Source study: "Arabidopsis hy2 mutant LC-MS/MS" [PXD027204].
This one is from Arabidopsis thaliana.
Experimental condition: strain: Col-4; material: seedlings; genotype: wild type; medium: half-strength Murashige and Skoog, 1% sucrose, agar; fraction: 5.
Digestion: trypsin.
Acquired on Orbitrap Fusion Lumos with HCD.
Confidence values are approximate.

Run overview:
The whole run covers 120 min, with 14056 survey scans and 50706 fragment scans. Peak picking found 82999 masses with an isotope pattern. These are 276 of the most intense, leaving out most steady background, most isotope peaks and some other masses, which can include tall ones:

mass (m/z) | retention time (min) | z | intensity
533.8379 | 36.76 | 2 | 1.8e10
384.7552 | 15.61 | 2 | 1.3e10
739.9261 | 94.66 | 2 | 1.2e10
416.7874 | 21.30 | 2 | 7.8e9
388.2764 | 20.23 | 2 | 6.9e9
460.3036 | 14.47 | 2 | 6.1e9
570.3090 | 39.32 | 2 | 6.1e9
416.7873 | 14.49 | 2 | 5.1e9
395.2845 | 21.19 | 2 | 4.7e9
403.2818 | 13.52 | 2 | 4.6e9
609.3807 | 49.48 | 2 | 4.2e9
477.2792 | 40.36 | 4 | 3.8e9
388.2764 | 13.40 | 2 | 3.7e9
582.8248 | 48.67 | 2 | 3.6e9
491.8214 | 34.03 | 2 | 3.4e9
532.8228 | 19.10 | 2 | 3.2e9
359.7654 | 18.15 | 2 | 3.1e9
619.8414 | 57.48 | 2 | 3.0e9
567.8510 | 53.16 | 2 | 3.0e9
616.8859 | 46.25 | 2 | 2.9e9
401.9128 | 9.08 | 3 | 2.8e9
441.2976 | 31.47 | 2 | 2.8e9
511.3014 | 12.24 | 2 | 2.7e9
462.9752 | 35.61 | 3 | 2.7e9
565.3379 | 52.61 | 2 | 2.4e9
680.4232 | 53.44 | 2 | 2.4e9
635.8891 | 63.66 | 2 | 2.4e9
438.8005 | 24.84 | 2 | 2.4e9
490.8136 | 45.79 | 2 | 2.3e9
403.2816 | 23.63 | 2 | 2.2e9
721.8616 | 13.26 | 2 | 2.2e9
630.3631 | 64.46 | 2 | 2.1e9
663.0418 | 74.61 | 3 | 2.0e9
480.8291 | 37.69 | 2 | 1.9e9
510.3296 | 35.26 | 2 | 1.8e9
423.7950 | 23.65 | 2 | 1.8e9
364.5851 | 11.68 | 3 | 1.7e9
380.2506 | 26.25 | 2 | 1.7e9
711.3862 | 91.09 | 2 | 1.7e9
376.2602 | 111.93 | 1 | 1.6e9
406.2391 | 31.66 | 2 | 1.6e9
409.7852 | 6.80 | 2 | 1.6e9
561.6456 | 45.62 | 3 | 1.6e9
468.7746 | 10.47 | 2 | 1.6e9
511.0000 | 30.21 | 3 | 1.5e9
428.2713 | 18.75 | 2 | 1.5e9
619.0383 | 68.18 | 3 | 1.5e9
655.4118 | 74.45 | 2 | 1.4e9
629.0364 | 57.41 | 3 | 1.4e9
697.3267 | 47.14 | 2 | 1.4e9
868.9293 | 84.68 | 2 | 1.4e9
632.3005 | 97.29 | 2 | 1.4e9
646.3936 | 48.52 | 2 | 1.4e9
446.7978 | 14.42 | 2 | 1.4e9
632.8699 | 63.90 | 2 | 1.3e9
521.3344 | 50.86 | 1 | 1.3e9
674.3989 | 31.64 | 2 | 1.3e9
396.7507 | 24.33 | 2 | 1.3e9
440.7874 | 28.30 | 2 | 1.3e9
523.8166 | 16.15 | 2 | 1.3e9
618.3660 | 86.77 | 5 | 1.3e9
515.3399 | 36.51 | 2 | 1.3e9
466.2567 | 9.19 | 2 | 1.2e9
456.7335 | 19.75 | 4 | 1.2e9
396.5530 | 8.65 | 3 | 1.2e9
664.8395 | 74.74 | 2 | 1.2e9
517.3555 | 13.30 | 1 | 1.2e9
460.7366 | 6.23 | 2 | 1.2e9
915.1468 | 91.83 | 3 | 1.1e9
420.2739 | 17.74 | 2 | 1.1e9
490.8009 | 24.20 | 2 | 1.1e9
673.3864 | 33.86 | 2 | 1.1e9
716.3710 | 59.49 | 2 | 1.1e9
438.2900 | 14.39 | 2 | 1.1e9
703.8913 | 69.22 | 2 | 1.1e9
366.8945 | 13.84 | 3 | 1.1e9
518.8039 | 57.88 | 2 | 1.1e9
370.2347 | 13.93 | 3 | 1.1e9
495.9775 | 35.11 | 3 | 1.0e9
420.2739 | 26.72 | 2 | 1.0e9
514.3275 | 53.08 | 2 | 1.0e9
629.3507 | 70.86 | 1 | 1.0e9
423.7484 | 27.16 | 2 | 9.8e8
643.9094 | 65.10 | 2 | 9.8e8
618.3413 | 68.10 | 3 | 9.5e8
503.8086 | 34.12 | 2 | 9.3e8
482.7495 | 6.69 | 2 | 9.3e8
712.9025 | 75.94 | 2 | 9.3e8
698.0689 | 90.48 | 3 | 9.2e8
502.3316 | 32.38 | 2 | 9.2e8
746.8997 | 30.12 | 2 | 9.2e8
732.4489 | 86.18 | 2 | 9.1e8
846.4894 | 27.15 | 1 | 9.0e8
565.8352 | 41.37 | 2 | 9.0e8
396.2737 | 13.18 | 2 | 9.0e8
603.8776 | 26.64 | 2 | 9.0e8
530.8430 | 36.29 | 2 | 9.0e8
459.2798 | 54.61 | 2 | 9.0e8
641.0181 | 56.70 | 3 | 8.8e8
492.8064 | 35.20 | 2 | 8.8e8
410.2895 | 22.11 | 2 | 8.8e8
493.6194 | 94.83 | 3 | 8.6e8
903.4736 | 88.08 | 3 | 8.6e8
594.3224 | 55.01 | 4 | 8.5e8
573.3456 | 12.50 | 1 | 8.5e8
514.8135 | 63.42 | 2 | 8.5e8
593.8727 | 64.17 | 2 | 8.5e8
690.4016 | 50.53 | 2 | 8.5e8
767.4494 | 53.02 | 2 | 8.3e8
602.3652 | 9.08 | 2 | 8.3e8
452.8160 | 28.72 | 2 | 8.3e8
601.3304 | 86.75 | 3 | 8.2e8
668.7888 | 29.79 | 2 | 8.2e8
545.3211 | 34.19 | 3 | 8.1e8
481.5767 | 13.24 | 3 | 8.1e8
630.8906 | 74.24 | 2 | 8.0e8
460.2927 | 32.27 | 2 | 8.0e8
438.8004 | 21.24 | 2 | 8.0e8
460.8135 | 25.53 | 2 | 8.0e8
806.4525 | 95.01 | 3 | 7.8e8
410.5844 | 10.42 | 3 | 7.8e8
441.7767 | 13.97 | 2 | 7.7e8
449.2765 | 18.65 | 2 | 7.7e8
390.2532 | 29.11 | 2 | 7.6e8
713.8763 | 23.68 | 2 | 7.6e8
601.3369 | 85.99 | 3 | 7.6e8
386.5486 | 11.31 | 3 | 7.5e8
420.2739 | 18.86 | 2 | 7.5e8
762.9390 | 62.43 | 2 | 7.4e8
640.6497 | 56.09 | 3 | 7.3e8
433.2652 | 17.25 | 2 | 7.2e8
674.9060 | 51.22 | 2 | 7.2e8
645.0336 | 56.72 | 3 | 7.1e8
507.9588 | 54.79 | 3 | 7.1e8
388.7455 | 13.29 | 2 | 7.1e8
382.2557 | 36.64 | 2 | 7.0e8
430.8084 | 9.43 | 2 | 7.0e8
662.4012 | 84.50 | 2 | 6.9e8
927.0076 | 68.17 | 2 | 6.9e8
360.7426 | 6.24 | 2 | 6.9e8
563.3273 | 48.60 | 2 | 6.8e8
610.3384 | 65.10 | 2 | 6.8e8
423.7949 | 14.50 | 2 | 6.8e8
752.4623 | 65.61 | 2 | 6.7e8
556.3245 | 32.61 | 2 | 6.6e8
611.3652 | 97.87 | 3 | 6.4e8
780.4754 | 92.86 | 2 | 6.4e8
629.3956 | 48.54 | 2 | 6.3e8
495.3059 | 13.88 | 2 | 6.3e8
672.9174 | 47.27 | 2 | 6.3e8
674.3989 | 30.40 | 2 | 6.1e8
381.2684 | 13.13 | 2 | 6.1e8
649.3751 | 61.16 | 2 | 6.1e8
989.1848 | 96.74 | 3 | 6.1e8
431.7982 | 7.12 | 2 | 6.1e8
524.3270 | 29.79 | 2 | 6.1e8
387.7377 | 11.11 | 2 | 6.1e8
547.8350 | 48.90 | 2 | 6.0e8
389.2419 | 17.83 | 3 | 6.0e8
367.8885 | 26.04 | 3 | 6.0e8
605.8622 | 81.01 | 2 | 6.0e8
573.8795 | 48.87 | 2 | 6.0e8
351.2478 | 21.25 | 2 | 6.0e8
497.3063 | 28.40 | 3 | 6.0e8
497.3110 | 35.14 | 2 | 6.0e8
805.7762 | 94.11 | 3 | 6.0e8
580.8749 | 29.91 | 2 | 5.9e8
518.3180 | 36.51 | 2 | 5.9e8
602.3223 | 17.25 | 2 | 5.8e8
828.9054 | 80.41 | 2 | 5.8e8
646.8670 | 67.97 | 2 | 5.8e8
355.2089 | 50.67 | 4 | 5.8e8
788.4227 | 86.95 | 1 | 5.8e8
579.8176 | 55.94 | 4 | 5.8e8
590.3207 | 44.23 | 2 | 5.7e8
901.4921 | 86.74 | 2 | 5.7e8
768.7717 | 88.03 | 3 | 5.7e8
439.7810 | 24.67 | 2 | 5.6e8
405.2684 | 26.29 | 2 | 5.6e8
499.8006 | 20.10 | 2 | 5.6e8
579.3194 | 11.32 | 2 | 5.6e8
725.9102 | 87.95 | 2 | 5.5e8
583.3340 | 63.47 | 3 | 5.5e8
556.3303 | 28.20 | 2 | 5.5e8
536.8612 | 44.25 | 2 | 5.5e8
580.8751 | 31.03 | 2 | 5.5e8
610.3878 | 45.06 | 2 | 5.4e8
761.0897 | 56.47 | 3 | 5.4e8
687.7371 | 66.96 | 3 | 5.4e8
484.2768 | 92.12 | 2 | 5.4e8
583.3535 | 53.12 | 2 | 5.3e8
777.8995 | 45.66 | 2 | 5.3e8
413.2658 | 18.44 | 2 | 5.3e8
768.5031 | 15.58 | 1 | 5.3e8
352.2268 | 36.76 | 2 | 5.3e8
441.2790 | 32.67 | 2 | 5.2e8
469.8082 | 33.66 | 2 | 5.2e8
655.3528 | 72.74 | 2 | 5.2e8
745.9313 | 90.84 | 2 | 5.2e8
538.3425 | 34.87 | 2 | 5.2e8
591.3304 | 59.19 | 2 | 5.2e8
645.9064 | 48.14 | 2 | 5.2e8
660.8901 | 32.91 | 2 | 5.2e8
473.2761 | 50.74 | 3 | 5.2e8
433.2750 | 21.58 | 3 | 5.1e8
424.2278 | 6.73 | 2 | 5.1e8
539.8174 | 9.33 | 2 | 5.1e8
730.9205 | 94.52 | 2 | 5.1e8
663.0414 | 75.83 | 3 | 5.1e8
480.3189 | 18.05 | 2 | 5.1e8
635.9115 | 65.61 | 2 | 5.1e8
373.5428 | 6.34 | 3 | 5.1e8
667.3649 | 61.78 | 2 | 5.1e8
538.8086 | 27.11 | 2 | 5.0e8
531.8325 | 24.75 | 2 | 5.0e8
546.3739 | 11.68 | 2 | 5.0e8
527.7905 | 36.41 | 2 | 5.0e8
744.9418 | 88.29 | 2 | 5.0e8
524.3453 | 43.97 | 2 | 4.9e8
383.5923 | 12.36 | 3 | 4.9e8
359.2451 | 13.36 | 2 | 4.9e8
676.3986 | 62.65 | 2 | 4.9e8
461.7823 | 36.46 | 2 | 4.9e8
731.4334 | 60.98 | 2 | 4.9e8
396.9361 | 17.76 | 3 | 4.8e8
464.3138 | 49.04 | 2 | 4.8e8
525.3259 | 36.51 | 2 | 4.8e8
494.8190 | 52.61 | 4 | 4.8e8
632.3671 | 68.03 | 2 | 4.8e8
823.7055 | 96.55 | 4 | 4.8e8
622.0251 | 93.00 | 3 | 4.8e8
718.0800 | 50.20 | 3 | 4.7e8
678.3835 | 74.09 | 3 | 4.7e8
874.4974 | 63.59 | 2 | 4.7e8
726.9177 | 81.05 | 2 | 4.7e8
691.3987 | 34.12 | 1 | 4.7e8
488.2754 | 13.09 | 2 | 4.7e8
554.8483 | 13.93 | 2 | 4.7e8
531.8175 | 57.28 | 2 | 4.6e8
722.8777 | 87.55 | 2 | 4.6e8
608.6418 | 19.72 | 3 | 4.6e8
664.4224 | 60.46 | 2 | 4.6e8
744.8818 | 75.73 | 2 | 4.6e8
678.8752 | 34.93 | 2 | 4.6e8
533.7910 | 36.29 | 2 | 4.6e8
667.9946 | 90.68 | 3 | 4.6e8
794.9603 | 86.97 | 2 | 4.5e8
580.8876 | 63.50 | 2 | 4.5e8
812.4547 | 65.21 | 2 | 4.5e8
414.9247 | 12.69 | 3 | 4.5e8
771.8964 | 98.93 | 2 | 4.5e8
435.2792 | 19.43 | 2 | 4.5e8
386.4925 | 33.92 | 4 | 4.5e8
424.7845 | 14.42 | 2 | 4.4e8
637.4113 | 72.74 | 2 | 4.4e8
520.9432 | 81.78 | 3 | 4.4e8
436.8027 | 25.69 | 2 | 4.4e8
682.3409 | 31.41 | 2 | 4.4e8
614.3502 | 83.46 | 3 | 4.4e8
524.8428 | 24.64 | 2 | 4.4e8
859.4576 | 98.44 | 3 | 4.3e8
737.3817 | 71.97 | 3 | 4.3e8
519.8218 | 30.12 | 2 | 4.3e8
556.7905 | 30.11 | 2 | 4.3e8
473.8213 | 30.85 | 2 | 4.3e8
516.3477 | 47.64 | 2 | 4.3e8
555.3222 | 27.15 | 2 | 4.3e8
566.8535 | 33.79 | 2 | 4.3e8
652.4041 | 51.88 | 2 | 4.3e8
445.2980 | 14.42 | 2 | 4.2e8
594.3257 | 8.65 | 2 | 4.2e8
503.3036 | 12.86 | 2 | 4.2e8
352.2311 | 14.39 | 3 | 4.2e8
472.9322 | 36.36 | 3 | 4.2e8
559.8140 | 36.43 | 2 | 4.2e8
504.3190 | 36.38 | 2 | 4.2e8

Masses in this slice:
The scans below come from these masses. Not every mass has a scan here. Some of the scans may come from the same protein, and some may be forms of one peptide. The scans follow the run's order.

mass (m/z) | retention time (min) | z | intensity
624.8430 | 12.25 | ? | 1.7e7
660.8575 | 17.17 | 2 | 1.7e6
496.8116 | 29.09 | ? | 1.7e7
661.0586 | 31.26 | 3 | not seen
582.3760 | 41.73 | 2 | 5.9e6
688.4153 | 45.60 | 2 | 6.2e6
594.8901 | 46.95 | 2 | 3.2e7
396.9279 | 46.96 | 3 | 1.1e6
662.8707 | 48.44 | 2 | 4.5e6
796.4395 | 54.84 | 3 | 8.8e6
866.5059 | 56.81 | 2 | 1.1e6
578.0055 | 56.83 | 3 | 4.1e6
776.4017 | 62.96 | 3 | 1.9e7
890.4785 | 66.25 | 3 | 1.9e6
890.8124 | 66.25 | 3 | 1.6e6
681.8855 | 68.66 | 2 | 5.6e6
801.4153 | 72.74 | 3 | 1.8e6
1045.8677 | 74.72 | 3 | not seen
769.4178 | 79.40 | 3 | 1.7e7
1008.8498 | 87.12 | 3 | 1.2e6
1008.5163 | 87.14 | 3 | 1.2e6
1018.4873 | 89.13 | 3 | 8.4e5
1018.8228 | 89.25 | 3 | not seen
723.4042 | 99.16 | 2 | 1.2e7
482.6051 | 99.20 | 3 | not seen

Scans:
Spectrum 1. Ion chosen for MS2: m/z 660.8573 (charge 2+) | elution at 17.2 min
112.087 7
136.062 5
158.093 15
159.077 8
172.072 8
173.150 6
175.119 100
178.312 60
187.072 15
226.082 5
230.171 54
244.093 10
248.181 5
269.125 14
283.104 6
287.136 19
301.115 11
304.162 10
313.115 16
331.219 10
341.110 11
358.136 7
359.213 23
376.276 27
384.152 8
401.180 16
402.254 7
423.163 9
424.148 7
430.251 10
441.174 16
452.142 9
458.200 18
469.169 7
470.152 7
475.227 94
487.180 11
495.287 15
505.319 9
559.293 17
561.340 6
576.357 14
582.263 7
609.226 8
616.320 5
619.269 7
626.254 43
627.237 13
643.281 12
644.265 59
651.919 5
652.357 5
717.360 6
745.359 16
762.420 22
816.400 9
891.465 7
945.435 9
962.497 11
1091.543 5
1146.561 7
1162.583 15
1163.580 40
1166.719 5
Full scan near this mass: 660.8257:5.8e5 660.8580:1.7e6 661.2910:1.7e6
Assigned peaks: y1 = 376.276, y2 = 505.319, y3 = 576.357, y5 = 762.420, y6 = 891.465, y7 = 962.497, b1 = 359.213, b2 = 430.251, b3 = 559.293, b4 = 616.320, b5 = 745.359, b6 = 816.400, b7 = 945.435, a1 = 331.219, a2 = 402.254, a5 = 717.360, cleaved tag = 230.171
Shortlist:
* (+229.16)-EAEGEAEK(+229.16), probability 0.99
Protein: K(+) efflux antiporter 2, chloroplastic (KEA2, O65272)

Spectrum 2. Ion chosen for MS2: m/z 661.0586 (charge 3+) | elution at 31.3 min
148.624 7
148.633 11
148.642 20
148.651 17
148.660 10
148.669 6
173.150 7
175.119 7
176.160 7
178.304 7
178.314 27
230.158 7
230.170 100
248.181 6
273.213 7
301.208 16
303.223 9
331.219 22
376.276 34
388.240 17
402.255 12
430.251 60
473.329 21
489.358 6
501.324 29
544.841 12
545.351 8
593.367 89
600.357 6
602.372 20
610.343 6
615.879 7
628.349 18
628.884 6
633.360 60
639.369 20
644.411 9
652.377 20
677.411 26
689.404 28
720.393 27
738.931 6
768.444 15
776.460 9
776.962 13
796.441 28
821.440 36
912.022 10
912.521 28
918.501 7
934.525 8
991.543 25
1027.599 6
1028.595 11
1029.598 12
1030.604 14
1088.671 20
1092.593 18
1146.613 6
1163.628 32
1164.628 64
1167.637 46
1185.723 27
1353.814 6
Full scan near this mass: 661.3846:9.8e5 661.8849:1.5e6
Assigned peaks: y1 = 376.276, y5 = 1088.671, y5(2+) = 544.841, y6 = 1185.723, y6(2+) = 593.367, y7(2+) = 628.884, y8 = 1353.814, y8(2+) = 677.411, y10(2+) = 776.460, b1 = 301.208, b2 = 430.251, b4 = 628.349, b6 = 796.441, b10(2+) = 738.931, b4-H2O = 610.343, a1 = 273.213, a2 = 402.255, a4 = 600.357, a6 = 768.444, cleaved tag = 230.170, y10(2+) isotope = 776.962
Shortlist:
* (+229.16)-AEPTPAPPK(+229.16)EEK(+229.16), probability 0.99
Protein: Dihydrolipoyllysine-residue acetyltransferase component 3 of pyruvate dehydrogenase complex, mitochondrial (At1g54220, Q5M729)
Apparently also in the isolation window: (+229.16)-TGITSPC(+57.02)K(+229.16)/2 at m/z 661.38, with b2 = 388.240, b3 = 501.324, b4 = 602.372, y3 = 633.360, b5 = 689.404, y4 = 720.393, y5 = 821.440, y6 = 934.525, y7 = 991.543

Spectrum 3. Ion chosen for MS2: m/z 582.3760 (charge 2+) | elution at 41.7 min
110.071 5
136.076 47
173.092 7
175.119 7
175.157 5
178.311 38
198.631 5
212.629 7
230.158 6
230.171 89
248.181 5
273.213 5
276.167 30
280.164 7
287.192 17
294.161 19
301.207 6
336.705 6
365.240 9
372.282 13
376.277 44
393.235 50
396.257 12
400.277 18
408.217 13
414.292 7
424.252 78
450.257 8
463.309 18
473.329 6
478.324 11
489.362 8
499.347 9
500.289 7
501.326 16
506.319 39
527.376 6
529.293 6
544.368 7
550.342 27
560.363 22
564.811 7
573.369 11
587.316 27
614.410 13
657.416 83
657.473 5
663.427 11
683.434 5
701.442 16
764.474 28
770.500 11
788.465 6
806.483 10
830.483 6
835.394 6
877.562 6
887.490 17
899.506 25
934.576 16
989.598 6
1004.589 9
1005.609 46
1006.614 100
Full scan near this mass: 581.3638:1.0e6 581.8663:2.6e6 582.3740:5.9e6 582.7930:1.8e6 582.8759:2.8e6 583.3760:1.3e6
Assigned peaks: y1 = 376.277, y2 = 463.309, y3 = 550.342, y4 = 663.427, y5 = 764.474, y6 = 877.562, b1 = 287.192, b2 = 400.277, b3 = 501.326, b4 = 614.410, b5 = 701.442, b5-H2O = 683.434, a2 = 372.282, a3 = 473.329, precursor-H2O(2+) = 573.369, cleaved tag = 230.171
Shortlist:
* (+229.16)-GITISSK(+229.16), probability 0.99
Protein: Elongation factor family protein (EMB2785, F4IPW5)

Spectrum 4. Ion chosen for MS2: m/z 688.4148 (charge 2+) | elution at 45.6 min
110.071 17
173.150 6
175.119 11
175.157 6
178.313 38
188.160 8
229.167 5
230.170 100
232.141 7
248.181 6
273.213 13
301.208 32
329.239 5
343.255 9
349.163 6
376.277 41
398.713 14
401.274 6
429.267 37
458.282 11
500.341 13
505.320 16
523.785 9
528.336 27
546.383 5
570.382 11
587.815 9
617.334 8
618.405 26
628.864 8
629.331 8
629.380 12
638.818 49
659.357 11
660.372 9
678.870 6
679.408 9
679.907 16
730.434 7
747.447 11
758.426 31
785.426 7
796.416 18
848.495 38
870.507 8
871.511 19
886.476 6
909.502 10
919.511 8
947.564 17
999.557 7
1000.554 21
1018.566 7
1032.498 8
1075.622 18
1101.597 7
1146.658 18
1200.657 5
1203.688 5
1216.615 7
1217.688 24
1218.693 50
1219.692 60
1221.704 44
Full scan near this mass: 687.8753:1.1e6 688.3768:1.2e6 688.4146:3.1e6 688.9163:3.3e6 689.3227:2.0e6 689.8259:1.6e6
Assigned peaks: y1 = 376.277, y2 = 505.320, y3 = 618.405, y4 = 747.447, y5 = 848.495, y6 = 947.564, y7 = 1075.622, b1 = 301.208, b2 = 429.267, b3 = 528.336, b4 = 629.380, b5 = 758.426, b6 = 871.511, b7 = 1000.554, a1 = 273.213, a2 = 401.274, a3 = 500.341, a5 = 730.434, precursor-H2O(2+) = 679.408, precursor-NH3(2+) = 679.907, cleaved tag = 230.170
Shortlist:
* (+229.16)-AQVTELEK(+229.16), probability 0.99
Protein: Mitochondrial ATP synthase D chain-related protein (At2g38580, Q682E1)

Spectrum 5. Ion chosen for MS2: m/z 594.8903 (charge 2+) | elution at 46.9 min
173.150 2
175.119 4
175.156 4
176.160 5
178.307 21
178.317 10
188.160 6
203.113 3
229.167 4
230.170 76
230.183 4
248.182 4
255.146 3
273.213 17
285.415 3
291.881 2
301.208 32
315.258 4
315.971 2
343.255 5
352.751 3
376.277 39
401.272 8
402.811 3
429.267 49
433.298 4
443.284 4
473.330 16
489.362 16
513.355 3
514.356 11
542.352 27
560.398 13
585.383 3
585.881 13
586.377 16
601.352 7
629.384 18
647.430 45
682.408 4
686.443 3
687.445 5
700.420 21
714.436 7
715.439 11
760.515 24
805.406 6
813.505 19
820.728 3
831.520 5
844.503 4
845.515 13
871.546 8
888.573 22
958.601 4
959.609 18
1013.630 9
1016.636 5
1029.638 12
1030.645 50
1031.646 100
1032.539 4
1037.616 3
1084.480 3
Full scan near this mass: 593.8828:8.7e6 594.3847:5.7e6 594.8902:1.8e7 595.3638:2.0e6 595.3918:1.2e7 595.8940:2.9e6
Assigned peaks: y1 = 376.277, y2 = 489.362, y3 = 560.398, y4 = 647.430, y5 = 760.515, y6 = 888.573, b1 = 301.208, b2 = 429.267, b3 = 542.352, b4 = 629.384, b5 = 700.420, b6 = 813.505, y6-NH3 = 871.546, b5-H2O = 682.408, a1 = 273.213, a2 = 401.272, a3 = 514.356, precursor-H2O(2+) = 585.881, precursor-NH3(2+) = 586.377, cleaved tag = 230.170
Shortlist:
* (+229.16)-AQISALK(+229.16), probability 0.99
Protein: K(+) efflux antiporter 2, chloroplastic (KEA2, O65272)

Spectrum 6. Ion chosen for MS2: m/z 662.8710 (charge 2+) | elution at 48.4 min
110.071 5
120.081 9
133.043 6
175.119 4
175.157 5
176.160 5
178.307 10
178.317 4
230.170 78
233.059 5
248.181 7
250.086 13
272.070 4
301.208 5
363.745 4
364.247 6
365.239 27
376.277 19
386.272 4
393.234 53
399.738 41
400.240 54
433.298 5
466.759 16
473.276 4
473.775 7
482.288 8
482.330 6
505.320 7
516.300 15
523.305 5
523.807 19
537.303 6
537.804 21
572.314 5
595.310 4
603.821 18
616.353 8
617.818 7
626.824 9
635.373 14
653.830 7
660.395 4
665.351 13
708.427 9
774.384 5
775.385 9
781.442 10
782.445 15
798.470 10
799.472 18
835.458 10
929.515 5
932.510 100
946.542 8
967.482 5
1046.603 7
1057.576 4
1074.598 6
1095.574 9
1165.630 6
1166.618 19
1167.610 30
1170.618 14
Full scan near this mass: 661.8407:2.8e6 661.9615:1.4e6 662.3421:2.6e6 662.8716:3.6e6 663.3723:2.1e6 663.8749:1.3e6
Assigned peaks: y1 = 376.277, y2 = 505.320, y3 = 665.351, y5 = 835.458, y6 = 932.510, y6(2+) = 466.759, b1 = 393.234, b4 = 660.395, a1 = 365.239, imm. C(cam) = 133.043, cleaved tag = 230.170
Shortlist:
* (+229.16)-YPGLC(+57.02)EK(+229.16), probability 0.99
Protein: hypothetical protein (AT9943_LOCUS3462, A0A7G2E2S3)

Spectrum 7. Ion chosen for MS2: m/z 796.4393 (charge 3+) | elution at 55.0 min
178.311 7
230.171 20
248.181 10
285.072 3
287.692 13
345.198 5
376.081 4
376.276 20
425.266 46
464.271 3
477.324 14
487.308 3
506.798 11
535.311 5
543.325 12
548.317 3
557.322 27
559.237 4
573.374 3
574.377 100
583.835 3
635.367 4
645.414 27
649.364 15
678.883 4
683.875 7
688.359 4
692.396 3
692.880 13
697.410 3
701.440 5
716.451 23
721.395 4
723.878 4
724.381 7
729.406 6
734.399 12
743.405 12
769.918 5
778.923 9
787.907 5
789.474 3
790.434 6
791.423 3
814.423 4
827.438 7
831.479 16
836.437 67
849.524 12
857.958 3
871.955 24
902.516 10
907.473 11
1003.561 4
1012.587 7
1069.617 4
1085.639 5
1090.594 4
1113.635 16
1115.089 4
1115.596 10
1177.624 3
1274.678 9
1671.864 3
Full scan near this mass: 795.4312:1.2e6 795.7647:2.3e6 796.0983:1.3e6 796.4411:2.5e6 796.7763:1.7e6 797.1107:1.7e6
Assigned peaks: y1 = 376.276, y2 = 477.324, y3 = 574.377, y3(2+) = 287.692, y4 = 645.414, y5 = 716.451, y6 = 831.479, y7 = 902.516, y8 = 1003.561, y9 = 1090.594, y10 = 1177.624, y11 = 1274.678, b3 = 849.524, b3(2+) = 425.266, b4 = 1012.587, b4(2+) = 506.798, b5 = 1113.635, b5(2+) = 557.322, b7(2+) = 649.364, b8(2+) = 692.880, b9(2+) = 743.405, b10(2+) = 778.923, b11 = 1671.864, b11(2+) = 836.437, b12(2+) = 871.955, b13(2+) = 907.473, b5-H2O(2+) = 548.317, b8-H2O(2+) = 683.875, b9-H2O(2+) = 734.399, b10-H2O(2+) = 769.918, b11-H2O(2+) = 827.438, a5 = 1085.639, precursor-H2O(3+) = 790.434, int PSSTAD = 559.237, cleaved tag = 230.171
Shortlist:
* (+229.16)-FK(+229.16)DYTPSSTADAAPTK(+229.16), probability 0.99
Protein: Dihydrolipoyllysine-residue acetyltransferase component 3 of pyruvate dehydrogenase complex, mitochondrial (At1g54220, Q5M729)

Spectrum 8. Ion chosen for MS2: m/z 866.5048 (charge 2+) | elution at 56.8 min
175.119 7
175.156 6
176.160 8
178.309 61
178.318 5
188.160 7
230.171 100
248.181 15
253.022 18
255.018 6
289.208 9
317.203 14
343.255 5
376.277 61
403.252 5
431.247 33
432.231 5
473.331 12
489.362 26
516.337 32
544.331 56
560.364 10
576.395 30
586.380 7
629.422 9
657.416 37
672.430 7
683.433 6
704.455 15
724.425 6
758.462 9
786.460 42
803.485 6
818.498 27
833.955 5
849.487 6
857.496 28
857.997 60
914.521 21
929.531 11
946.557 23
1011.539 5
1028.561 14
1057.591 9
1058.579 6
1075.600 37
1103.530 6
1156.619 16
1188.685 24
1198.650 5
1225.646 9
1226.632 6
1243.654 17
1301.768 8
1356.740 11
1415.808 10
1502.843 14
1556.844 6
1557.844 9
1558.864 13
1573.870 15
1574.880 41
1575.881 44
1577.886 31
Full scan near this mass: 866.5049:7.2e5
Assigned peaks: y1 = 376.277, y2 = 489.362, y3 = 576.395, y4 = 704.455, y5 = 818.498, y6 = 946.557, y7 = 1075.600, y8 = 1188.685, y9 = 1301.768, y10 = 1415.808, b1 = 317.203, b2 = 431.247, b3 = 544.331, b4 = 657.416, b5 = 786.460, b6 = 914.521, b7 = 1028.561, b8 = 1156.619, b9 = 1243.654, b10 = 1356.740, y6-NH3 = 929.531, y7-H2O = 1057.591, y7-NH3 = 1058.579, b7-NH3 = 1011.539, b9-H2O = 1225.646, b9-NH3 = 1226.632, a1 = 289.208, a2 = 403.252, a3 = 516.337, a4 = 629.422, a5 = 758.462, precursor-H2O(2+) = 857.496, precursor-NH3(2+) = 857.997, cleaved tag = 230.171
Shortlist:
* (+229.16)-SNLLEQNQSLK(+229.16), probability 0.99
Protein: Mitochondrial ATP synthase D chain-related protein (At2g38580, Q682E1)

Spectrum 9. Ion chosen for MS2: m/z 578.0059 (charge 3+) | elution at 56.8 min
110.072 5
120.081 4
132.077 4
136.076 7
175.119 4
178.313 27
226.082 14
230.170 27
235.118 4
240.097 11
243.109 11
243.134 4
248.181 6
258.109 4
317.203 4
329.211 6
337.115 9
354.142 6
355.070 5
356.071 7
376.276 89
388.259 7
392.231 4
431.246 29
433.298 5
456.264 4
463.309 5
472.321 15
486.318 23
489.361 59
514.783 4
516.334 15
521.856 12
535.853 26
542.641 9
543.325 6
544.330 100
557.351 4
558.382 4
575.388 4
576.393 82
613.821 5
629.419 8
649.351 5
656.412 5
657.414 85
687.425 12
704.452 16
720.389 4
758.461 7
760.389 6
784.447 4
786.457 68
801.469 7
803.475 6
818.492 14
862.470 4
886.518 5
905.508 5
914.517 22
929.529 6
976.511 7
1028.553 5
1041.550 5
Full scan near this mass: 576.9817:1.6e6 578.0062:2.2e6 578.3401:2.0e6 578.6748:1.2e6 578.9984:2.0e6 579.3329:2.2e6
Same neutral mass as scan 8, in a different charge state and at about the same time. The peaks in common include scan 8's b5, b6, b7, y1, y2, y3, y4 and y5.
Assigned peaks: y1 = 376.276, y2 = 489.361, y3 = 576.393, y4 = 704.452, y5 = 818.492, b1 = 317.203, b2 = 431.246, b3 = 544.330, b4 = 657.414, b5 = 786.457, b6 = 914.517, b7 = 1028.553, y3-H2O = 558.382, y4-NH3 = 687.425, y5-NH3 = 801.469, y6-NH3 = 929.529, a3 = 516.334, a4 = 629.419, a5 = 758.461, a6 = 886.518, int EQ-H2O = 240.097, int QN = 243.109, int LE = 243.134, int EQ = 258.109, cleaved tag = 230.170
Shortlist:
* (+229.16)-SNLLEQNQSLK(+229.16), probability 0.99
Protein: Mitochondrial ATP synthase D chain-related protein (At2g38580, Q682E1)

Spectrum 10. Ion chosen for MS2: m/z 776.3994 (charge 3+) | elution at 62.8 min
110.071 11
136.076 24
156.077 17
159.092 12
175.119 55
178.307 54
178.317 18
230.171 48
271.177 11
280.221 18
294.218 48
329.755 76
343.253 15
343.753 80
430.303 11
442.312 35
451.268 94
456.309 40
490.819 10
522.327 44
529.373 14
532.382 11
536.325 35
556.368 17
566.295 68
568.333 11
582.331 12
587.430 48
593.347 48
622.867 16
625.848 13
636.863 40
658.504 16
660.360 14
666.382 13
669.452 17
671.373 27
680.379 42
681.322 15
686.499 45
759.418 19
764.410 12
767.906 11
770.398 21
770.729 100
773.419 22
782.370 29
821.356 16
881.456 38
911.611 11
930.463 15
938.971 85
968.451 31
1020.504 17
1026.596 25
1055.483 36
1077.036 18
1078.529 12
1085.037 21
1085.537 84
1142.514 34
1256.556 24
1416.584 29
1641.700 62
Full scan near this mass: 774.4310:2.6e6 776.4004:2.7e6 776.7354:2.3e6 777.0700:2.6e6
Assigned peaks: y1 = 175.119, y3 = 451.268, y4 = 566.295, y5 = 681.322, y6 = 782.370, y7 = 968.451, y8 = 1055.483, y9 = 1142.514, y10 = 1256.556, y11 = 1416.584, y13 = 1641.700, y13(2+) = 821.356, b1 = 587.430, b1(2+) = 294.218, b2 = 686.499, b2(2+) = 343.753, b4 = 911.611, b4(2+) = 456.309, b5(2+) = 536.325, b6(2+) = 593.347, b7(2+) = 636.863, b8(2+) = 680.379, b9(2+) = 773.419, b11(2+) = 881.456, b12(2+) = 938.971, b13(2+) = 1020.504, b14(2+) = 1077.036, y2-NH3 = 271.177, b8-H2O(2+) = 671.373, b9-H2O(2+) = 764.410, b12-NH3(2+) = 930.463, a2 = 658.504, precursor-H2O(3+) = 770.398, precursor-NH3(3+) = 770.729, imm. Y = 136.076, imm. W = 159.092, cleaved tag = 230.171
Shortlist:
* (+229.16)-K(+229.16)VPQC(+57.02)NSSWTDDYIR, probability 0.99
Protein: Dihydrolipoyllysine-residue acetyltransferase component 3 of pyruvate dehydrogenase complex, mitochondrial (At1g54220, Q5M729)

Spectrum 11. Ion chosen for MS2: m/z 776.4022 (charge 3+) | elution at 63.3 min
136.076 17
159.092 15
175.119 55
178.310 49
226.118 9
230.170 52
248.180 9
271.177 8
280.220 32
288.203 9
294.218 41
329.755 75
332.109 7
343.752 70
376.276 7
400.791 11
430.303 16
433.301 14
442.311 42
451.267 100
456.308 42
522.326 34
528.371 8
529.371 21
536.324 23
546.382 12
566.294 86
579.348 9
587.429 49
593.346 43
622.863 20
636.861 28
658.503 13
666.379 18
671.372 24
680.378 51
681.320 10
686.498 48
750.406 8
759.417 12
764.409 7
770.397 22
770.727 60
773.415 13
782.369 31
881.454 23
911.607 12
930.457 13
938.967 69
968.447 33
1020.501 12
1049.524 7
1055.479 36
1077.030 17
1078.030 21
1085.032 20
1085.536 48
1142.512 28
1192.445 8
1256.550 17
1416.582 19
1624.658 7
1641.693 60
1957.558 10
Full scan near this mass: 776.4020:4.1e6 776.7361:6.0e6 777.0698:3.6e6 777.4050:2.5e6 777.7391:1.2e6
Same precursor as scan 10. Shared peaks include that scan's y5, y6, y7, y8, y9, y10, y11 and y13.
Assigned peaks: y1 = 175.119, y2 = 288.203, y3 = 451.267, y4 = 566.294, y5 = 681.320, y6 = 782.369, y7 = 968.447, y8 = 1055.479, y9 = 1142.512, y10 = 1256.550, y11 = 1416.582, y13 = 1641.693, b1 = 587.429, b1(2+) = 294.218, b2 = 686.498, b2(2+) = 343.752, b4 = 911.607, b4(2+) = 456.308, b5(2+) = 536.324, b6(2+) = 593.346, b7(2+) = 636.861, b8(2+) = 680.378, b9(2+) = 773.415, b11(2+) = 881.454, b12(2+) = 938.967, b13(2+) = 1020.501, y2-NH3 = 271.177, y13-NH3 = 1624.658, b8-H2O(2+) = 671.372, b9-H2O(2+) = 764.409, b12-NH3(2+) = 930.457, a2 = 658.503, precursor-H2O(3+) = 770.397, precursor-NH3(3+) = 770.727, int PQ = 226.118, int TDD = 332.109, imm. Y = 136.076, imm. W = 159.092, cleaved tag = 230.170
Shortlist:
* (+229.16)-K(+229.16)VPQC(+57.02)NSSWTDDYIR, probability 0.99
Protein: Dihydrolipoyllysine-residue acetyltransferase component 3 of pyruvate dehydrogenase complex, mitochondrial (At1g54220, Q5M729)

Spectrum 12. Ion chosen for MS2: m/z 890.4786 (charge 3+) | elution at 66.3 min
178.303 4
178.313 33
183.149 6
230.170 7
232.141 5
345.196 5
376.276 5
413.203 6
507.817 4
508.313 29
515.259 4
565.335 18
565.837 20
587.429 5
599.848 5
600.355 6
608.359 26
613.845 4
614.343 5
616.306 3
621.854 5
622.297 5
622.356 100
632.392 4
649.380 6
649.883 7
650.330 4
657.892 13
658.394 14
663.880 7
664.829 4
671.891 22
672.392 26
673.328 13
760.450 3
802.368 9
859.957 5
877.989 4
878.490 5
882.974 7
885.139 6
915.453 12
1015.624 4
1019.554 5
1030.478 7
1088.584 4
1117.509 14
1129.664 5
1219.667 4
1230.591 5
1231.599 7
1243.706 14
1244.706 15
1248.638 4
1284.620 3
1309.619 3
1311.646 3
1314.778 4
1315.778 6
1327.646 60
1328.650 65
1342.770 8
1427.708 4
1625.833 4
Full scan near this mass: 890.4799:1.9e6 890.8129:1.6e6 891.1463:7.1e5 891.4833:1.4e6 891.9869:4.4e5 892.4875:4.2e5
Assigned peaks: y2 = 232.141, y5 = 515.259, y6 = 616.306, y7 = 673.328, y8 = 802.368, y9 = 915.453, y10 = 1030.478, y11 = 1117.509, y12 = 1230.591, y13 = 1327.646, b1 = 587.429, b5 = 1015.624, b5(2+) = 508.313, b6 = 1129.664, b6(2+) = 565.335, b7 = 1243.706, b7(2+) = 622.356, b8 = 1342.770, b8(2+) = 671.891, b12(2+) = 877.989, b7-NH3(2+) = 613.845, a8 = 1314.778, int PLSD = 413.203, cleaved tag = 230.170, b6(2+) isotope = 565.837, b7-NH3(2+) isotope = 614.343, b8(2+) isotope = 672.392, b12(2+) isotope = 878.490, y12 isotope = 1231.599, b7 isotope = 1244.706, a8 isotope = 1315.778, y13 isotope = 1328.650
Shortlist:
* (+229.16)-K(+229.16)LAEDNNVPLSDIEGTGPEGR, probability 0.99
Protein: Dihydrolipoyllysine-residue acetyltransferase component 3 of pyruvate dehydrogenase complex, mitochondrial (At1g54220, Q5M729)

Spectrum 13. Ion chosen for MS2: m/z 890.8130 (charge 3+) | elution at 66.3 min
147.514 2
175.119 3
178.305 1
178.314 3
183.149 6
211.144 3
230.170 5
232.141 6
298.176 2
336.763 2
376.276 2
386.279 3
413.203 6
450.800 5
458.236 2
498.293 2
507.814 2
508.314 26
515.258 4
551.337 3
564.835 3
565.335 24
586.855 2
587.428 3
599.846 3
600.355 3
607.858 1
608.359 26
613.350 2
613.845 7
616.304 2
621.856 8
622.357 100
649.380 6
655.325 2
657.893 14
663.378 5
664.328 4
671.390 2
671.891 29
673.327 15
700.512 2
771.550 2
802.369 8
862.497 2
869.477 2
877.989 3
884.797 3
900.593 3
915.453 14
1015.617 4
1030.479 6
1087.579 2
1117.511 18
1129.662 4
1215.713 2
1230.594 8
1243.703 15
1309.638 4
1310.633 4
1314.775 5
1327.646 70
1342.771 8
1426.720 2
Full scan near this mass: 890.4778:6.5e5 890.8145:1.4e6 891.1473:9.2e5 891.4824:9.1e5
Assigned peaks: y1 = 175.119, y2 = 232.141, y4 = 458.236, y5 = 515.258, y6 = 616.304, y7 = 673.327, y8 = 802.369, y9 = 915.453, y10 = 1030.479, y11 = 1117.511, y12 = 1230.594, y13 = 1327.646, y13(2+) = 664.328, y14 = 1426.720, b1 = 587.428, b2 = 700.512, b3 = 771.550, b3(2+) = 386.279, b4 = 900.593, b4(2+) = 450.800, b5 = 1015.617, b5(2+) = 508.314, b6 = 1129.662, b6(2+) = 565.335, b7 = 1243.703, b7(2+) = 622.357, b8 = 1342.771, b8(2+) = 671.891, b12(2+) = 877.989, y13-H2O = 1309.638, y13-NH3 = 1310.633, b7-H2O(2+) = 613.350, b7-NH3(2+) = 613.845, b8-NH3(2+) = 663.378, b12-NH3(2+) = 869.477, a7 = 1215.713, a8 = 1314.775, precursor-NH3(3+) = 884.797, int PL-CO = 183.149, int PL = 211.144, int PLS = 298.176, int PLSD = 413.203, int PLSDIE = 655.325, cleaved tag = 230.170
Shortlist:
* (+229.16)-K(+229.16)LAEDNNVPLSDIEGTGPEGR at M+1, probability 0.99
Protein: Dihydrolipoyllysine-residue acetyltransferase component 3 of pyruvate dehydrogenase complex, mitochondrial (At1g54220, Q5M729)

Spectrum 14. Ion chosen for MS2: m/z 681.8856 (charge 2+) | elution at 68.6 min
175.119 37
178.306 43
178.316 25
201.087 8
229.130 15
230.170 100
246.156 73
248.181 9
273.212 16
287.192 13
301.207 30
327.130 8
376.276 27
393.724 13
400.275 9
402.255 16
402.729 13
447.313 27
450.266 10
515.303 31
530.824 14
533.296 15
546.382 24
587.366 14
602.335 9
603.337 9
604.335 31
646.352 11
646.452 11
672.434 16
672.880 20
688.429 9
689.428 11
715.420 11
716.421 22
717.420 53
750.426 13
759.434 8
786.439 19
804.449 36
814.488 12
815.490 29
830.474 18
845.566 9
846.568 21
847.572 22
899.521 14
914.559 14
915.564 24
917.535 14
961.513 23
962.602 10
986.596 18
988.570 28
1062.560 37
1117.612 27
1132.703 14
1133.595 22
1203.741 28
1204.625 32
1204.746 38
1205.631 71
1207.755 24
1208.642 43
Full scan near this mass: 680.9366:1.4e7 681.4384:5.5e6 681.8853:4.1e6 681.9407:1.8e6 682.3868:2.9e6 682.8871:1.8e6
Assigned peaks: y1 = 175.119, y2 = 246.156, y6 = 646.352, y7 = 759.434, y8 = 830.474, y9 = 961.513, y10 = 1062.560, b1 = 301.207, b2 = 402.255, b3 = 533.296, b4 = 604.335, b5 = 717.420, b6 = 804.449, b7 = 917.535, b8 = 988.570, b9 = 1117.612, y2-NH3 = 229.130, b6-H2O = 786.439, b7-H2O = 899.521, a1 = 273.212, precursor-H2O(2+) = 672.880, cleaved tag = 230.170
Shortlist:
* (+229.16)-ATMALSLAEAR, probability 0.99
Protein: K(+) efflux antiporter 2, chloroplastic (KEA2, O65272) (or a close relative)
Apparently also in the isolation window: (+229.16)-GIDSLVVAK(+229.16)/2 at m/z 680.44, with y1 = 376.276, b2 = 400.275, y2 = 447.313, b3 = 515.303, y3 = 546.382, b4 = 602.335, b5 = 715.420, b6 = 814.488, y6 = 845.566

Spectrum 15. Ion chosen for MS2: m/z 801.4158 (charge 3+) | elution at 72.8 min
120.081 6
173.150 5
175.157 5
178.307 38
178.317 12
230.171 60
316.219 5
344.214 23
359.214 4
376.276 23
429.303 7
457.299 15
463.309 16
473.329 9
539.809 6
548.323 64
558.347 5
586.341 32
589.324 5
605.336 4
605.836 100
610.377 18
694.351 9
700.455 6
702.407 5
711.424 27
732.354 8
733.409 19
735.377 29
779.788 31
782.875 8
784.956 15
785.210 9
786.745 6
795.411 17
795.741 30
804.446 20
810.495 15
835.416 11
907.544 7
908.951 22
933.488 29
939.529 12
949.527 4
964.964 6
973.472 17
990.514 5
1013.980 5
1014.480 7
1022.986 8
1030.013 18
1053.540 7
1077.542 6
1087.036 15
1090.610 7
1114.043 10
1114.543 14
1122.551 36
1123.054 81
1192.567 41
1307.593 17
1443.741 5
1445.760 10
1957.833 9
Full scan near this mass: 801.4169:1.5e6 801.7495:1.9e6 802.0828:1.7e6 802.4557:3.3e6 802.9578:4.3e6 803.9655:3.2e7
Assigned peaks: y1 = 376.276, y2 = 463.309, y3 = 610.377, y4 = 711.424, y5 = 810.495, y6 = 939.529, y7(2+) = 548.323, y8(2+) = 605.836, y11(2+) = 735.377, y13(2+) = 835.416, y14(2+) = 908.951, y15(2+) = 973.472, y16(2+) = 1030.013, b1 = 344.214, b2 = 457.299, b3 = 586.341, b4 = 733.409, b5 = 804.446, b6 = 933.488, b7 = 990.514, b8 = 1077.542, b9 = 1192.567, b10 = 1307.593, b11(2+) = 732.354, b16(2+) = 1013.980, y7-NH3(2+) = 539.809, y15-NH3(2+) = 964.964, a1 = 316.219, a2 = 429.303, a3 = 558.347, precursor-H2O(3+) = 795.411, precursor-NH3(3+) = 795.741, imm. F = 120.081, cleaved tag = 230.171, b16(2+) isotope = 1014.480
Shortlist:
* (+229.16)-NLEFAEGSDDREVTFSK(+229.16), probability 0.99
Protein: K(+) efflux antiporter 2, chloroplastic (KEA2, O65272)

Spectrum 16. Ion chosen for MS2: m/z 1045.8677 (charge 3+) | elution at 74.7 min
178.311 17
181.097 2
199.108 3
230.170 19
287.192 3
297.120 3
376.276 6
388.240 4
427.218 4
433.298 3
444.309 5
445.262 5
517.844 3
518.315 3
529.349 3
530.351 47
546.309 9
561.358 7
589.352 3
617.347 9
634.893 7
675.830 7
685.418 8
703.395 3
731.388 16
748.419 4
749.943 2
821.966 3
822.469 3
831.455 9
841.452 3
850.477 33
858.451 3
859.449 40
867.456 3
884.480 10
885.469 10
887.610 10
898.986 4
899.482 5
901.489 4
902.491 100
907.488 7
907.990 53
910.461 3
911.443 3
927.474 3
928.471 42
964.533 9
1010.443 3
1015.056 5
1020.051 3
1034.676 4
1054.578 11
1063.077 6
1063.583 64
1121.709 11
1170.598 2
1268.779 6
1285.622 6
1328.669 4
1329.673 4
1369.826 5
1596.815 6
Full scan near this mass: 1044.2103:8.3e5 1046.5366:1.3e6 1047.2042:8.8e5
Assigned peaks: none
Shortlist: unidentified

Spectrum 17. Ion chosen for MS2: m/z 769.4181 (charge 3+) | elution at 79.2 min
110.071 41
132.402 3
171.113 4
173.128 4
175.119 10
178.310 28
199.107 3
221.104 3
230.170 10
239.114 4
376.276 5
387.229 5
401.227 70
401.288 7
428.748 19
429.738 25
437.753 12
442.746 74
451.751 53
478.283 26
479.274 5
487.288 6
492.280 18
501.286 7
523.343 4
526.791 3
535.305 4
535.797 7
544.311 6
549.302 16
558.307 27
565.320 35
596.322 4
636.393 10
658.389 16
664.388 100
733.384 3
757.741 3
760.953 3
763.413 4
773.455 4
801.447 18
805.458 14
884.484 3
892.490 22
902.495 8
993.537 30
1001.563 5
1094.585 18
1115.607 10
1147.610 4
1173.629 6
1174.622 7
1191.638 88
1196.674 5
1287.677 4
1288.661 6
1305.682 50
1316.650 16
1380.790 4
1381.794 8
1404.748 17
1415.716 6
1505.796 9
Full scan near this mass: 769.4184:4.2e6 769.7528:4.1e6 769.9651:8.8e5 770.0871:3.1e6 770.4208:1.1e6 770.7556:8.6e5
Assigned peaks: y1 = 175.119, y3 = 401.288, y6 = 658.389, y7 = 805.458, y8 = 892.490, y9 = 993.537, y10 = 1094.585, y11 = 1191.638, y11(2+) = 596.322, y12 = 1305.682, y13 = 1404.748, y14 = 1505.796, b3 = 565.320, b4 = 664.388, b5 = 801.447, b5(2+) = 401.227, b6 = 902.495, b6(2+) = 451.751, b7 = 1001.563, b7(2+) = 501.286, b8 = 1115.607, b8(2+) = 558.307, y11-H2O = 1173.629, y11-NH3 = 1174.622, y12-H2O = 1287.677, y12-NH3 = 1288.661, b6-H2O = 884.484, b6-H2O(2+) = 442.746, b7-H2O(2+) = 492.280, b8-H2O(2+) = 549.302, a4 = 636.393, a5 = 773.455, precursor-H2O(3+) = 763.413, int PT-CO = 171.113, int PT = 199.107, int HT-H2O = 221.104, int HT = 239.114, imm. H = 110.071, cleaved tag = 230.170
Shortlist:
* (+229.16)-ATYVHTVNPTTSFGAELIR, probability 0.99
Protein: Mitochondrial outer membrane protein porin 4 (VDAC4, Q9FKM2)

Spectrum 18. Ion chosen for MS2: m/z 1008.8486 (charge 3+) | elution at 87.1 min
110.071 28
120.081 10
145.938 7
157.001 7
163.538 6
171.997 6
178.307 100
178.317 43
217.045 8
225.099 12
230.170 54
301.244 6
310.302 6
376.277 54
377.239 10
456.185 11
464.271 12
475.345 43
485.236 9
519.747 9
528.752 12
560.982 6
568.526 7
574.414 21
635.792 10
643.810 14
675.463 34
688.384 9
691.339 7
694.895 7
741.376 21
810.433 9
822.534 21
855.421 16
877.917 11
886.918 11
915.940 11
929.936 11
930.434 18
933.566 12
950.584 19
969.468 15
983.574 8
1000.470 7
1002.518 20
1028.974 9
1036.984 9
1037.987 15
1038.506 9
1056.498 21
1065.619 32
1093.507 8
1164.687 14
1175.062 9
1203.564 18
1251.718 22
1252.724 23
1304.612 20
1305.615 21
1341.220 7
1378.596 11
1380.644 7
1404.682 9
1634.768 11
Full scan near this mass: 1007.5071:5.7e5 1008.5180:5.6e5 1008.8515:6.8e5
Assigned peaks: y1 = 376.277, y2 = 475.345, y3 = 574.414, y4 = 675.463, y5 = 822.534, y6 = 950.584, y7 = 1065.619, y8 = 1164.687, y9 = 1251.718, y10(2+) = 694.895, y13(2+) = 810.433, b1 = 377.239, b2 = 464.271, b4 = 741.376, b5 = 855.421, b6 = 969.468, b7 = 1056.498, b8 = 1203.564, b9 = 1304.612, b13 = 1634.768, b15(2+) = 929.936, b17(2+) = 1036.984, y6-NH3 = 933.566, precursor-NH3(3+) = 1002.518, int SH = 225.099, imm. H = 110.071, imm. F = 120.081, cleaved tag = 230.170, b15(2+) isotope = 930.434, y9 isotope = 1252.724, b9 isotope = 1305.615
Shortlist:
* (+229.16)-FSNYNNSFTVGSSHSVDQFTVVK(+229.16) at M+2, probability 0.99
Protein: Mitochondrial outer membrane protein porin 4 (VDAC4, Q9FKM2)

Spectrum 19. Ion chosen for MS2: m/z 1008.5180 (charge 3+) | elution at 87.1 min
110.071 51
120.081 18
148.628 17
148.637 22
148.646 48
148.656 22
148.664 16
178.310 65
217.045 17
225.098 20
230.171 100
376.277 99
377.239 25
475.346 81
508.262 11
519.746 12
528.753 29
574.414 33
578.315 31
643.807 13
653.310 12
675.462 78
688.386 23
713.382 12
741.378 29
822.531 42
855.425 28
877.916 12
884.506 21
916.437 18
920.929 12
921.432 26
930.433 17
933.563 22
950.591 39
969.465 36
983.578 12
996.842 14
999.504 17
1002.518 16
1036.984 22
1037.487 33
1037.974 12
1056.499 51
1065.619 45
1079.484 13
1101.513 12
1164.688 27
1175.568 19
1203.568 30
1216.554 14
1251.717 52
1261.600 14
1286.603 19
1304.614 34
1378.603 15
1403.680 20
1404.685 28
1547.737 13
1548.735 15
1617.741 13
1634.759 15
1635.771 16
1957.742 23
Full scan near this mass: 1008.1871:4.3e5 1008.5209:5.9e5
Assigned peaks: y1 = 376.277, y2 = 475.346, y3 = 574.414, y4 = 675.462, y5 = 822.531, y6 = 950.591, y7 = 1065.619, y8 = 1164.688, y9 = 1251.717, b1 = 377.239, b3 = 578.315, b4 = 741.378, b5 = 855.425, b6 = 969.465, b7 = 1056.499, b8 = 1203.568, b9 = 1304.614, b10 = 1403.680, b12 = 1547.737, b13 = 1634.759, b17(2+) = 1036.984, y6-NH3 = 933.563, b9-H2O = 1286.603, b13-NH3 = 1617.741, b15-H2O(2+) = 920.929, b20-NH3(2+) = 1216.554, a4 = 713.382, a8 = 1175.568, precursor-NH3(3+) = 1002.518, int SH = 225.098, imm. H = 110.071, imm. F = 120.081, cleaved tag = 230.171, b15-H2O(2+) isotope = 921.432, b17(2+) isotope = 1037.487, b10 isotope = 1404.685, b12 isotope = 1548.735, b13 isotope = 1635.771
Shortlist:
* (+229.16)-FSNYNNSFTVGSSHSVDQFTVVK(+229.16) at M+1, probability 0.99
Protein: Mitochondrial outer membrane protein porin 4 (VDAC4, Q9FKM2)

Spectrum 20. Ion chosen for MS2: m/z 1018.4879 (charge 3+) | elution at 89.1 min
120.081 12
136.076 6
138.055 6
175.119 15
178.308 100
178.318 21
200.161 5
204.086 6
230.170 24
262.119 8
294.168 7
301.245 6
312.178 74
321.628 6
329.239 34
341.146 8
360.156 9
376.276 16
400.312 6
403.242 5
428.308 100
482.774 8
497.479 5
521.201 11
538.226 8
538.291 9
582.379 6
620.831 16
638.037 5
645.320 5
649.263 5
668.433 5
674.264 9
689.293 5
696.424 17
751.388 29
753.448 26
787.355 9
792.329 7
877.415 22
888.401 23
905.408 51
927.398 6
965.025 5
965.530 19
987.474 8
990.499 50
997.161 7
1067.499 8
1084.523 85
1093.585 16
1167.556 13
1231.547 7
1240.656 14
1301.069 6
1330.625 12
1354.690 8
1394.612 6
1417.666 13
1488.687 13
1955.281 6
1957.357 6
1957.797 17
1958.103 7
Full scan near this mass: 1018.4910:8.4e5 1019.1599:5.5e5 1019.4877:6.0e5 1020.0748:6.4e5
Assigned peaks: y1 = 175.119, y2 = 312.178, y5 = 674.264, y6 = 787.355, y7 = 888.401, y8 = 987.474, y9 = 1084.523, y10 = 1231.547, y11 = 1394.612, b1 = 329.239, b2 = 428.308, b4 = 582.379, b5 = 696.424, b6 = 753.448, b8 = 965.530, b9 = 1093.585, b10 = 1240.656, b11 = 1354.690, y2-H2O = 294.168, y9-NH3 = 1067.499, y10-CH4SO = 1167.556, y11-CH4SO = 1330.625, y11-NH3(2+) = 689.293, y13-CH4SO = 1488.687, a1 = 301.245, a2 = 400.312, a5 = 668.433, precursor-CH4SO(3+) = 997.161, int FN = 262.119, int PDQ = 341.146, int PGNGPD = 538.226, imm. F = 120.081, imm. Y = 136.076, cleaved tag = 230.170
Shortlist:
* (+229.16)-VVPGNGPDQFNFASYM(+15.99)PVTLSC(+57.02)DHR, probability 0.99
Protein: Dihydrolipoyllysine-residue acetyltransferase component 3 of pyruvate dehydrogenase complex, mitochondrial (At1g54220, Q5M729)

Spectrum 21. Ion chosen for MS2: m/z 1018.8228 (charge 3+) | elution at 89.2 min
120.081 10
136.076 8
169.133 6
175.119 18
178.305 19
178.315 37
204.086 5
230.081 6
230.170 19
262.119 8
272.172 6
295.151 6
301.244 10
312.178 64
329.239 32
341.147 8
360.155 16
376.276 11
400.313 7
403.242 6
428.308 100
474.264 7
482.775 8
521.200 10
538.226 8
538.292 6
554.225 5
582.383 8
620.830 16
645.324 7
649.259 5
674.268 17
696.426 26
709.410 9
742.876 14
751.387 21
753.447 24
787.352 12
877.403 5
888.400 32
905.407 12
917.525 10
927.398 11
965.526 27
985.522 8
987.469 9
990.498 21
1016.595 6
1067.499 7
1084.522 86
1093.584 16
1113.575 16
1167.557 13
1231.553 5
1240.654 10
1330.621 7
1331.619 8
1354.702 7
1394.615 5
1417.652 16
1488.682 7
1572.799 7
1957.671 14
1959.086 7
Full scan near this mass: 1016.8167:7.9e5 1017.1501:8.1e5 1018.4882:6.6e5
Assigned peaks: y1 = 175.119, y2 = 312.178, y5 = 674.268, y6 = 787.352, y7 = 888.400, y8 = 987.469, y9 = 1084.522, y10 = 1231.553, y11 = 1394.615, b1 = 329.239, b2 = 428.308, b4 = 582.383, b5 = 696.426, b6 = 753.447, b8 = 965.526, b9 = 1093.584, b10 = 1240.654, b11 = 1354.702, b13 = 1572.799, y2-NH3 = 295.151, y9-NH3 = 1067.499, y10-CH4SO = 1167.557, y11-CH4SO = 1330.621, y12-CH4SO = 1417.652, y13-CH4SO = 1488.682, a1 = 301.244, a2 = 400.313, int FN = 262.119, int PDQ = 341.147, int PGNGPD = 538.226, imm. F = 120.081, imm. Y = 136.076, cleaved tag = 230.170, y11-CH4SO isotope = 1331.619
Shortlist:
* (+229.16)-VVPGNGPDQFNFASYM(+15.99)PVTLSC(+57.02)DHR at M+1, probability 0.99
Protein: Dihydrolipoyllysine-residue acetyltransferase component 3 of pyruvate dehydrogenase complex, mitochondrial (At1g54220, Q5M729)

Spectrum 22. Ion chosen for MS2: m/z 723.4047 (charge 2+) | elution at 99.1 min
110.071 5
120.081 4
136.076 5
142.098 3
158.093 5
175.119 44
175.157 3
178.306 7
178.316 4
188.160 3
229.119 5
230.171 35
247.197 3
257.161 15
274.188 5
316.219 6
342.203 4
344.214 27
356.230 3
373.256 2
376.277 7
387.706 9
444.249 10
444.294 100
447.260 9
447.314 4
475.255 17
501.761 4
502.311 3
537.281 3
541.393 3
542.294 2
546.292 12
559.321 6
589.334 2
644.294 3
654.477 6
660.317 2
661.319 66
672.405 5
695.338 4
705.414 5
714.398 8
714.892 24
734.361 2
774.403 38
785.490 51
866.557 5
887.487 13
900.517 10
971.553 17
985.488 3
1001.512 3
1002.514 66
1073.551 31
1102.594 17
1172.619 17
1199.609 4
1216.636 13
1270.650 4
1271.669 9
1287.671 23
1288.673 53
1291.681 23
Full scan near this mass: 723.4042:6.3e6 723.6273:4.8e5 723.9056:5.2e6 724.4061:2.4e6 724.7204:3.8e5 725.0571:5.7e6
Assigned peaks: y1 = 175.119, y2 = 274.188, y3 = 373.256, y4 = 444.294, y5 = 559.321, y6 = 672.405, y7 = 785.490, y8 = 900.517, y9 = 971.553, y10 = 1102.594, b1 = 344.214, b2 = 475.255, b3 = 546.292, b4 = 661.319, b5 = 774.403, b6 = 887.487, b7 = 1002.514, b8 = 1073.551, b9 = 1172.619, y1-NH3 = 158.093, y2-NH3 = 257.161, y3-NH3 = 356.230, y5-NH3 = 542.294, b4-NH3 = 644.294, b7-NH3 = 985.488, a1 = 316.219, a2 = 447.260, precursor-H2O(2+) = 714.398, precursor-NH3(2+) = 714.892, int DL = 229.119, int DLL = 342.203, cleaved tag = 230.171
Shortlist:
* (+229.16)-NMADLLDAVVR, probability 0.99
Protein: Elongation factor family protein (EMB2785, F4IPW5)

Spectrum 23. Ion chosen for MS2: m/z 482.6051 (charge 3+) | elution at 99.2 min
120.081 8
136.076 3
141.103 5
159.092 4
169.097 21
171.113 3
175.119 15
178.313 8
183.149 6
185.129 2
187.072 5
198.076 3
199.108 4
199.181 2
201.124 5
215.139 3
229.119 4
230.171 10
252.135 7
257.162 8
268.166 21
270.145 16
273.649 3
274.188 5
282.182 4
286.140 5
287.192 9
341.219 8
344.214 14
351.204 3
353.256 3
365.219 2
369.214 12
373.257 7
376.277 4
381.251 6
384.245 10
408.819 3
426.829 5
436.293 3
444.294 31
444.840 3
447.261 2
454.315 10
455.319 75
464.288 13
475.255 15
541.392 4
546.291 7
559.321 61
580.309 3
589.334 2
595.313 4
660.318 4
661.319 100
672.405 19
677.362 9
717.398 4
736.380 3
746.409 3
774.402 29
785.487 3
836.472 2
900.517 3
The same neutral mass as scan 22, at another charge and at about the same time. Recurring here: scan 22's y1, y2, y3, y4, y5, y6, y7 and y8.
Assigned peaks: y1 = 175.119, y2 = 274.188, y3 = 373.257, y4 = 444.294, y5 = 559.321, y6 = 672.405, y7 = 785.487, y8 = 900.517, b1 = 344.214, b2 = 475.255, b3 = 546.291, b4 = 661.319, b5 = 774.402, y2-NH3 = 257.162, y7-H2O(2+) = 384.245, a2 = 447.261, a5 = 746.409, int AV = 171.113, int AD = 187.072, int DL-CO = 201.124, int DL = 229.119, int DAV = 286.140, cleaved tag = 230.171
Shortlist:
* (+229.16)-NMADLLDAVVR, probability 0.99
Protein: Elongation factor family protein (EMB2785, F4IPW5)

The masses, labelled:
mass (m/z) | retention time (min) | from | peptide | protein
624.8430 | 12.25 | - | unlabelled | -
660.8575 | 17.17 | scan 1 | (+229.16)-EAEGEAEK(+229.16) | KEA2
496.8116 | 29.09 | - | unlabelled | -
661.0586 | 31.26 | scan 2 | (+229.16)-AEPTPAPPK(+229.16)EEK(+229.16) | At1g54220
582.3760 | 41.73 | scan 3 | (+229.16)-GITISSK(+229.16) | Elongation factor family protein (F4IPW5)
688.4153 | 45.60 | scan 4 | (+229.16)-AQVTELEK(+229.16) | Mitochondrial ATP synthase D chain-related protein (Q682E1)
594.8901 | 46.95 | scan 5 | (+229.16)-AQISALK(+229.16) | KEA2
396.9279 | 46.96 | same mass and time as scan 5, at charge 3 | (+229.16)-AQISALK(+229.16) | KEA2
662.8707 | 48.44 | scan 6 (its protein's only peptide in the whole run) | (+229.16)-YPGLC(+57.02)EK(+229.16) | hypothetical protein (A0A7G2E2S3) (rests on one peptide)
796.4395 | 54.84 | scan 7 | (+229.16)-FK(+229.16)DYTPSSTADAAPTK(+229.16) | At1g54220
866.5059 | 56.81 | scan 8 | (+229.16)-SNLLEQNQSLK(+229.16) | Mitochondrial ATP synthase D chain-related protein (Q682E1)
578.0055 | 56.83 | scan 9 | (+229.16)-SNLLEQNQSLK(+229.16) | Mitochondrial ATP synthase D chain-related protein (Q682E1)
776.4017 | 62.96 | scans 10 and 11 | (+229.16)-K(+229.16)VPQC(+57.02)NSSWTDDYIR | At1g54220
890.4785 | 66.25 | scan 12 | (+229.16)-K(+229.16)LAEDNNVPLSDIEGTGPEGR | At1g54220
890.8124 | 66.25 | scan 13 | (+229.16)-K(+229.16)LAEDNNVPLSDIEGTGPEGR at M+1 | At1g54220
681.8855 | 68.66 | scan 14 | (+229.16)-ATMALSLAEAR | KEA2 (or a close relative)
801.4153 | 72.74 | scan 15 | (+229.16)-NLEFAEGSDDREVTFSK(+229.16) | KEA2
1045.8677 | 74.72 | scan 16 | unlabelled | -
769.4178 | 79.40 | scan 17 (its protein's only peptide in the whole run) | (+229.16)-ATYVHTVNPTTSFGAELIR | VDAC4 (rests on one peptide)
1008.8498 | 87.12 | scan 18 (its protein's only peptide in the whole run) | (+229.16)-FSNYNNSFTVGSSHSVDQFTVVK(+229.16) at M+2 | VDAC4 (rests on one peptide)
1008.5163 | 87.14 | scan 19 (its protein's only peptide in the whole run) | (+229.16)-FSNYNNSFTVGSSHSVDQFTVVK(+229.16) at M+1 | VDAC4 (rests on one peptide)
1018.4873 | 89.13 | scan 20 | (+229.16)-VVPGNGPDQFNFASYM(+15.99)PVTLSC(+57.02)DHR | At1g54220
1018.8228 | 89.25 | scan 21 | (+229.16)-VVPGNGPDQFNFASYM(+15.99)PVTLSC(+57.02)DHR at M+1 | At1g54220
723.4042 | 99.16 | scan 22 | (+229.16)-NMADLLDAVVR | Elongation factor family protein (F4IPW5)
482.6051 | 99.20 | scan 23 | (+229.16)-NMADLLDAVVR | Elongation factor family protein (F4IPW5)

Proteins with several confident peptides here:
- Scans 1, 5, 14 and 15: 4 peptides of K(+) efflux antiporter 2, chloroplastic (KEA2, O65272). These scans cover residues 113-129, 216-226, 303-309 and 420-427 of its 1174 residues. 1 of the peptides could also come from a close relative.
- Scans 2, 7, 10, 11, 12, 13, 20 and 21: 5 peptides of Dihydrolipoyllysine-residue acetyltransferase component 3 of pyruvate dehydrogenase complex, mitochondrial (At1g54220, Q5M729). These scans cover residues 196-223, 255-275, 381-395 and 489-513 of its 539 residues.
- Scans 3, 22 and 23: 2 peptides of Elongation factor family protein (EMB2785, F4IPW5). These scans cover residues 103-109 and 243-253 of its 671 residues.
- Scans 4, 8 and 9: 2 peptides of Mitochondrial ATP synthase D chain-related protein (At2g38580, Q682E1). These scans cover residues 289-296 and 299-309 of its 482 residues.
- Scans 17, 18 and 19: 2 peptides of Mitochondrial outer membrane protein porin 4 (VDAC4, Q9FKM2). These scans cover residues 184-202 and 204-226 of its 274 residues.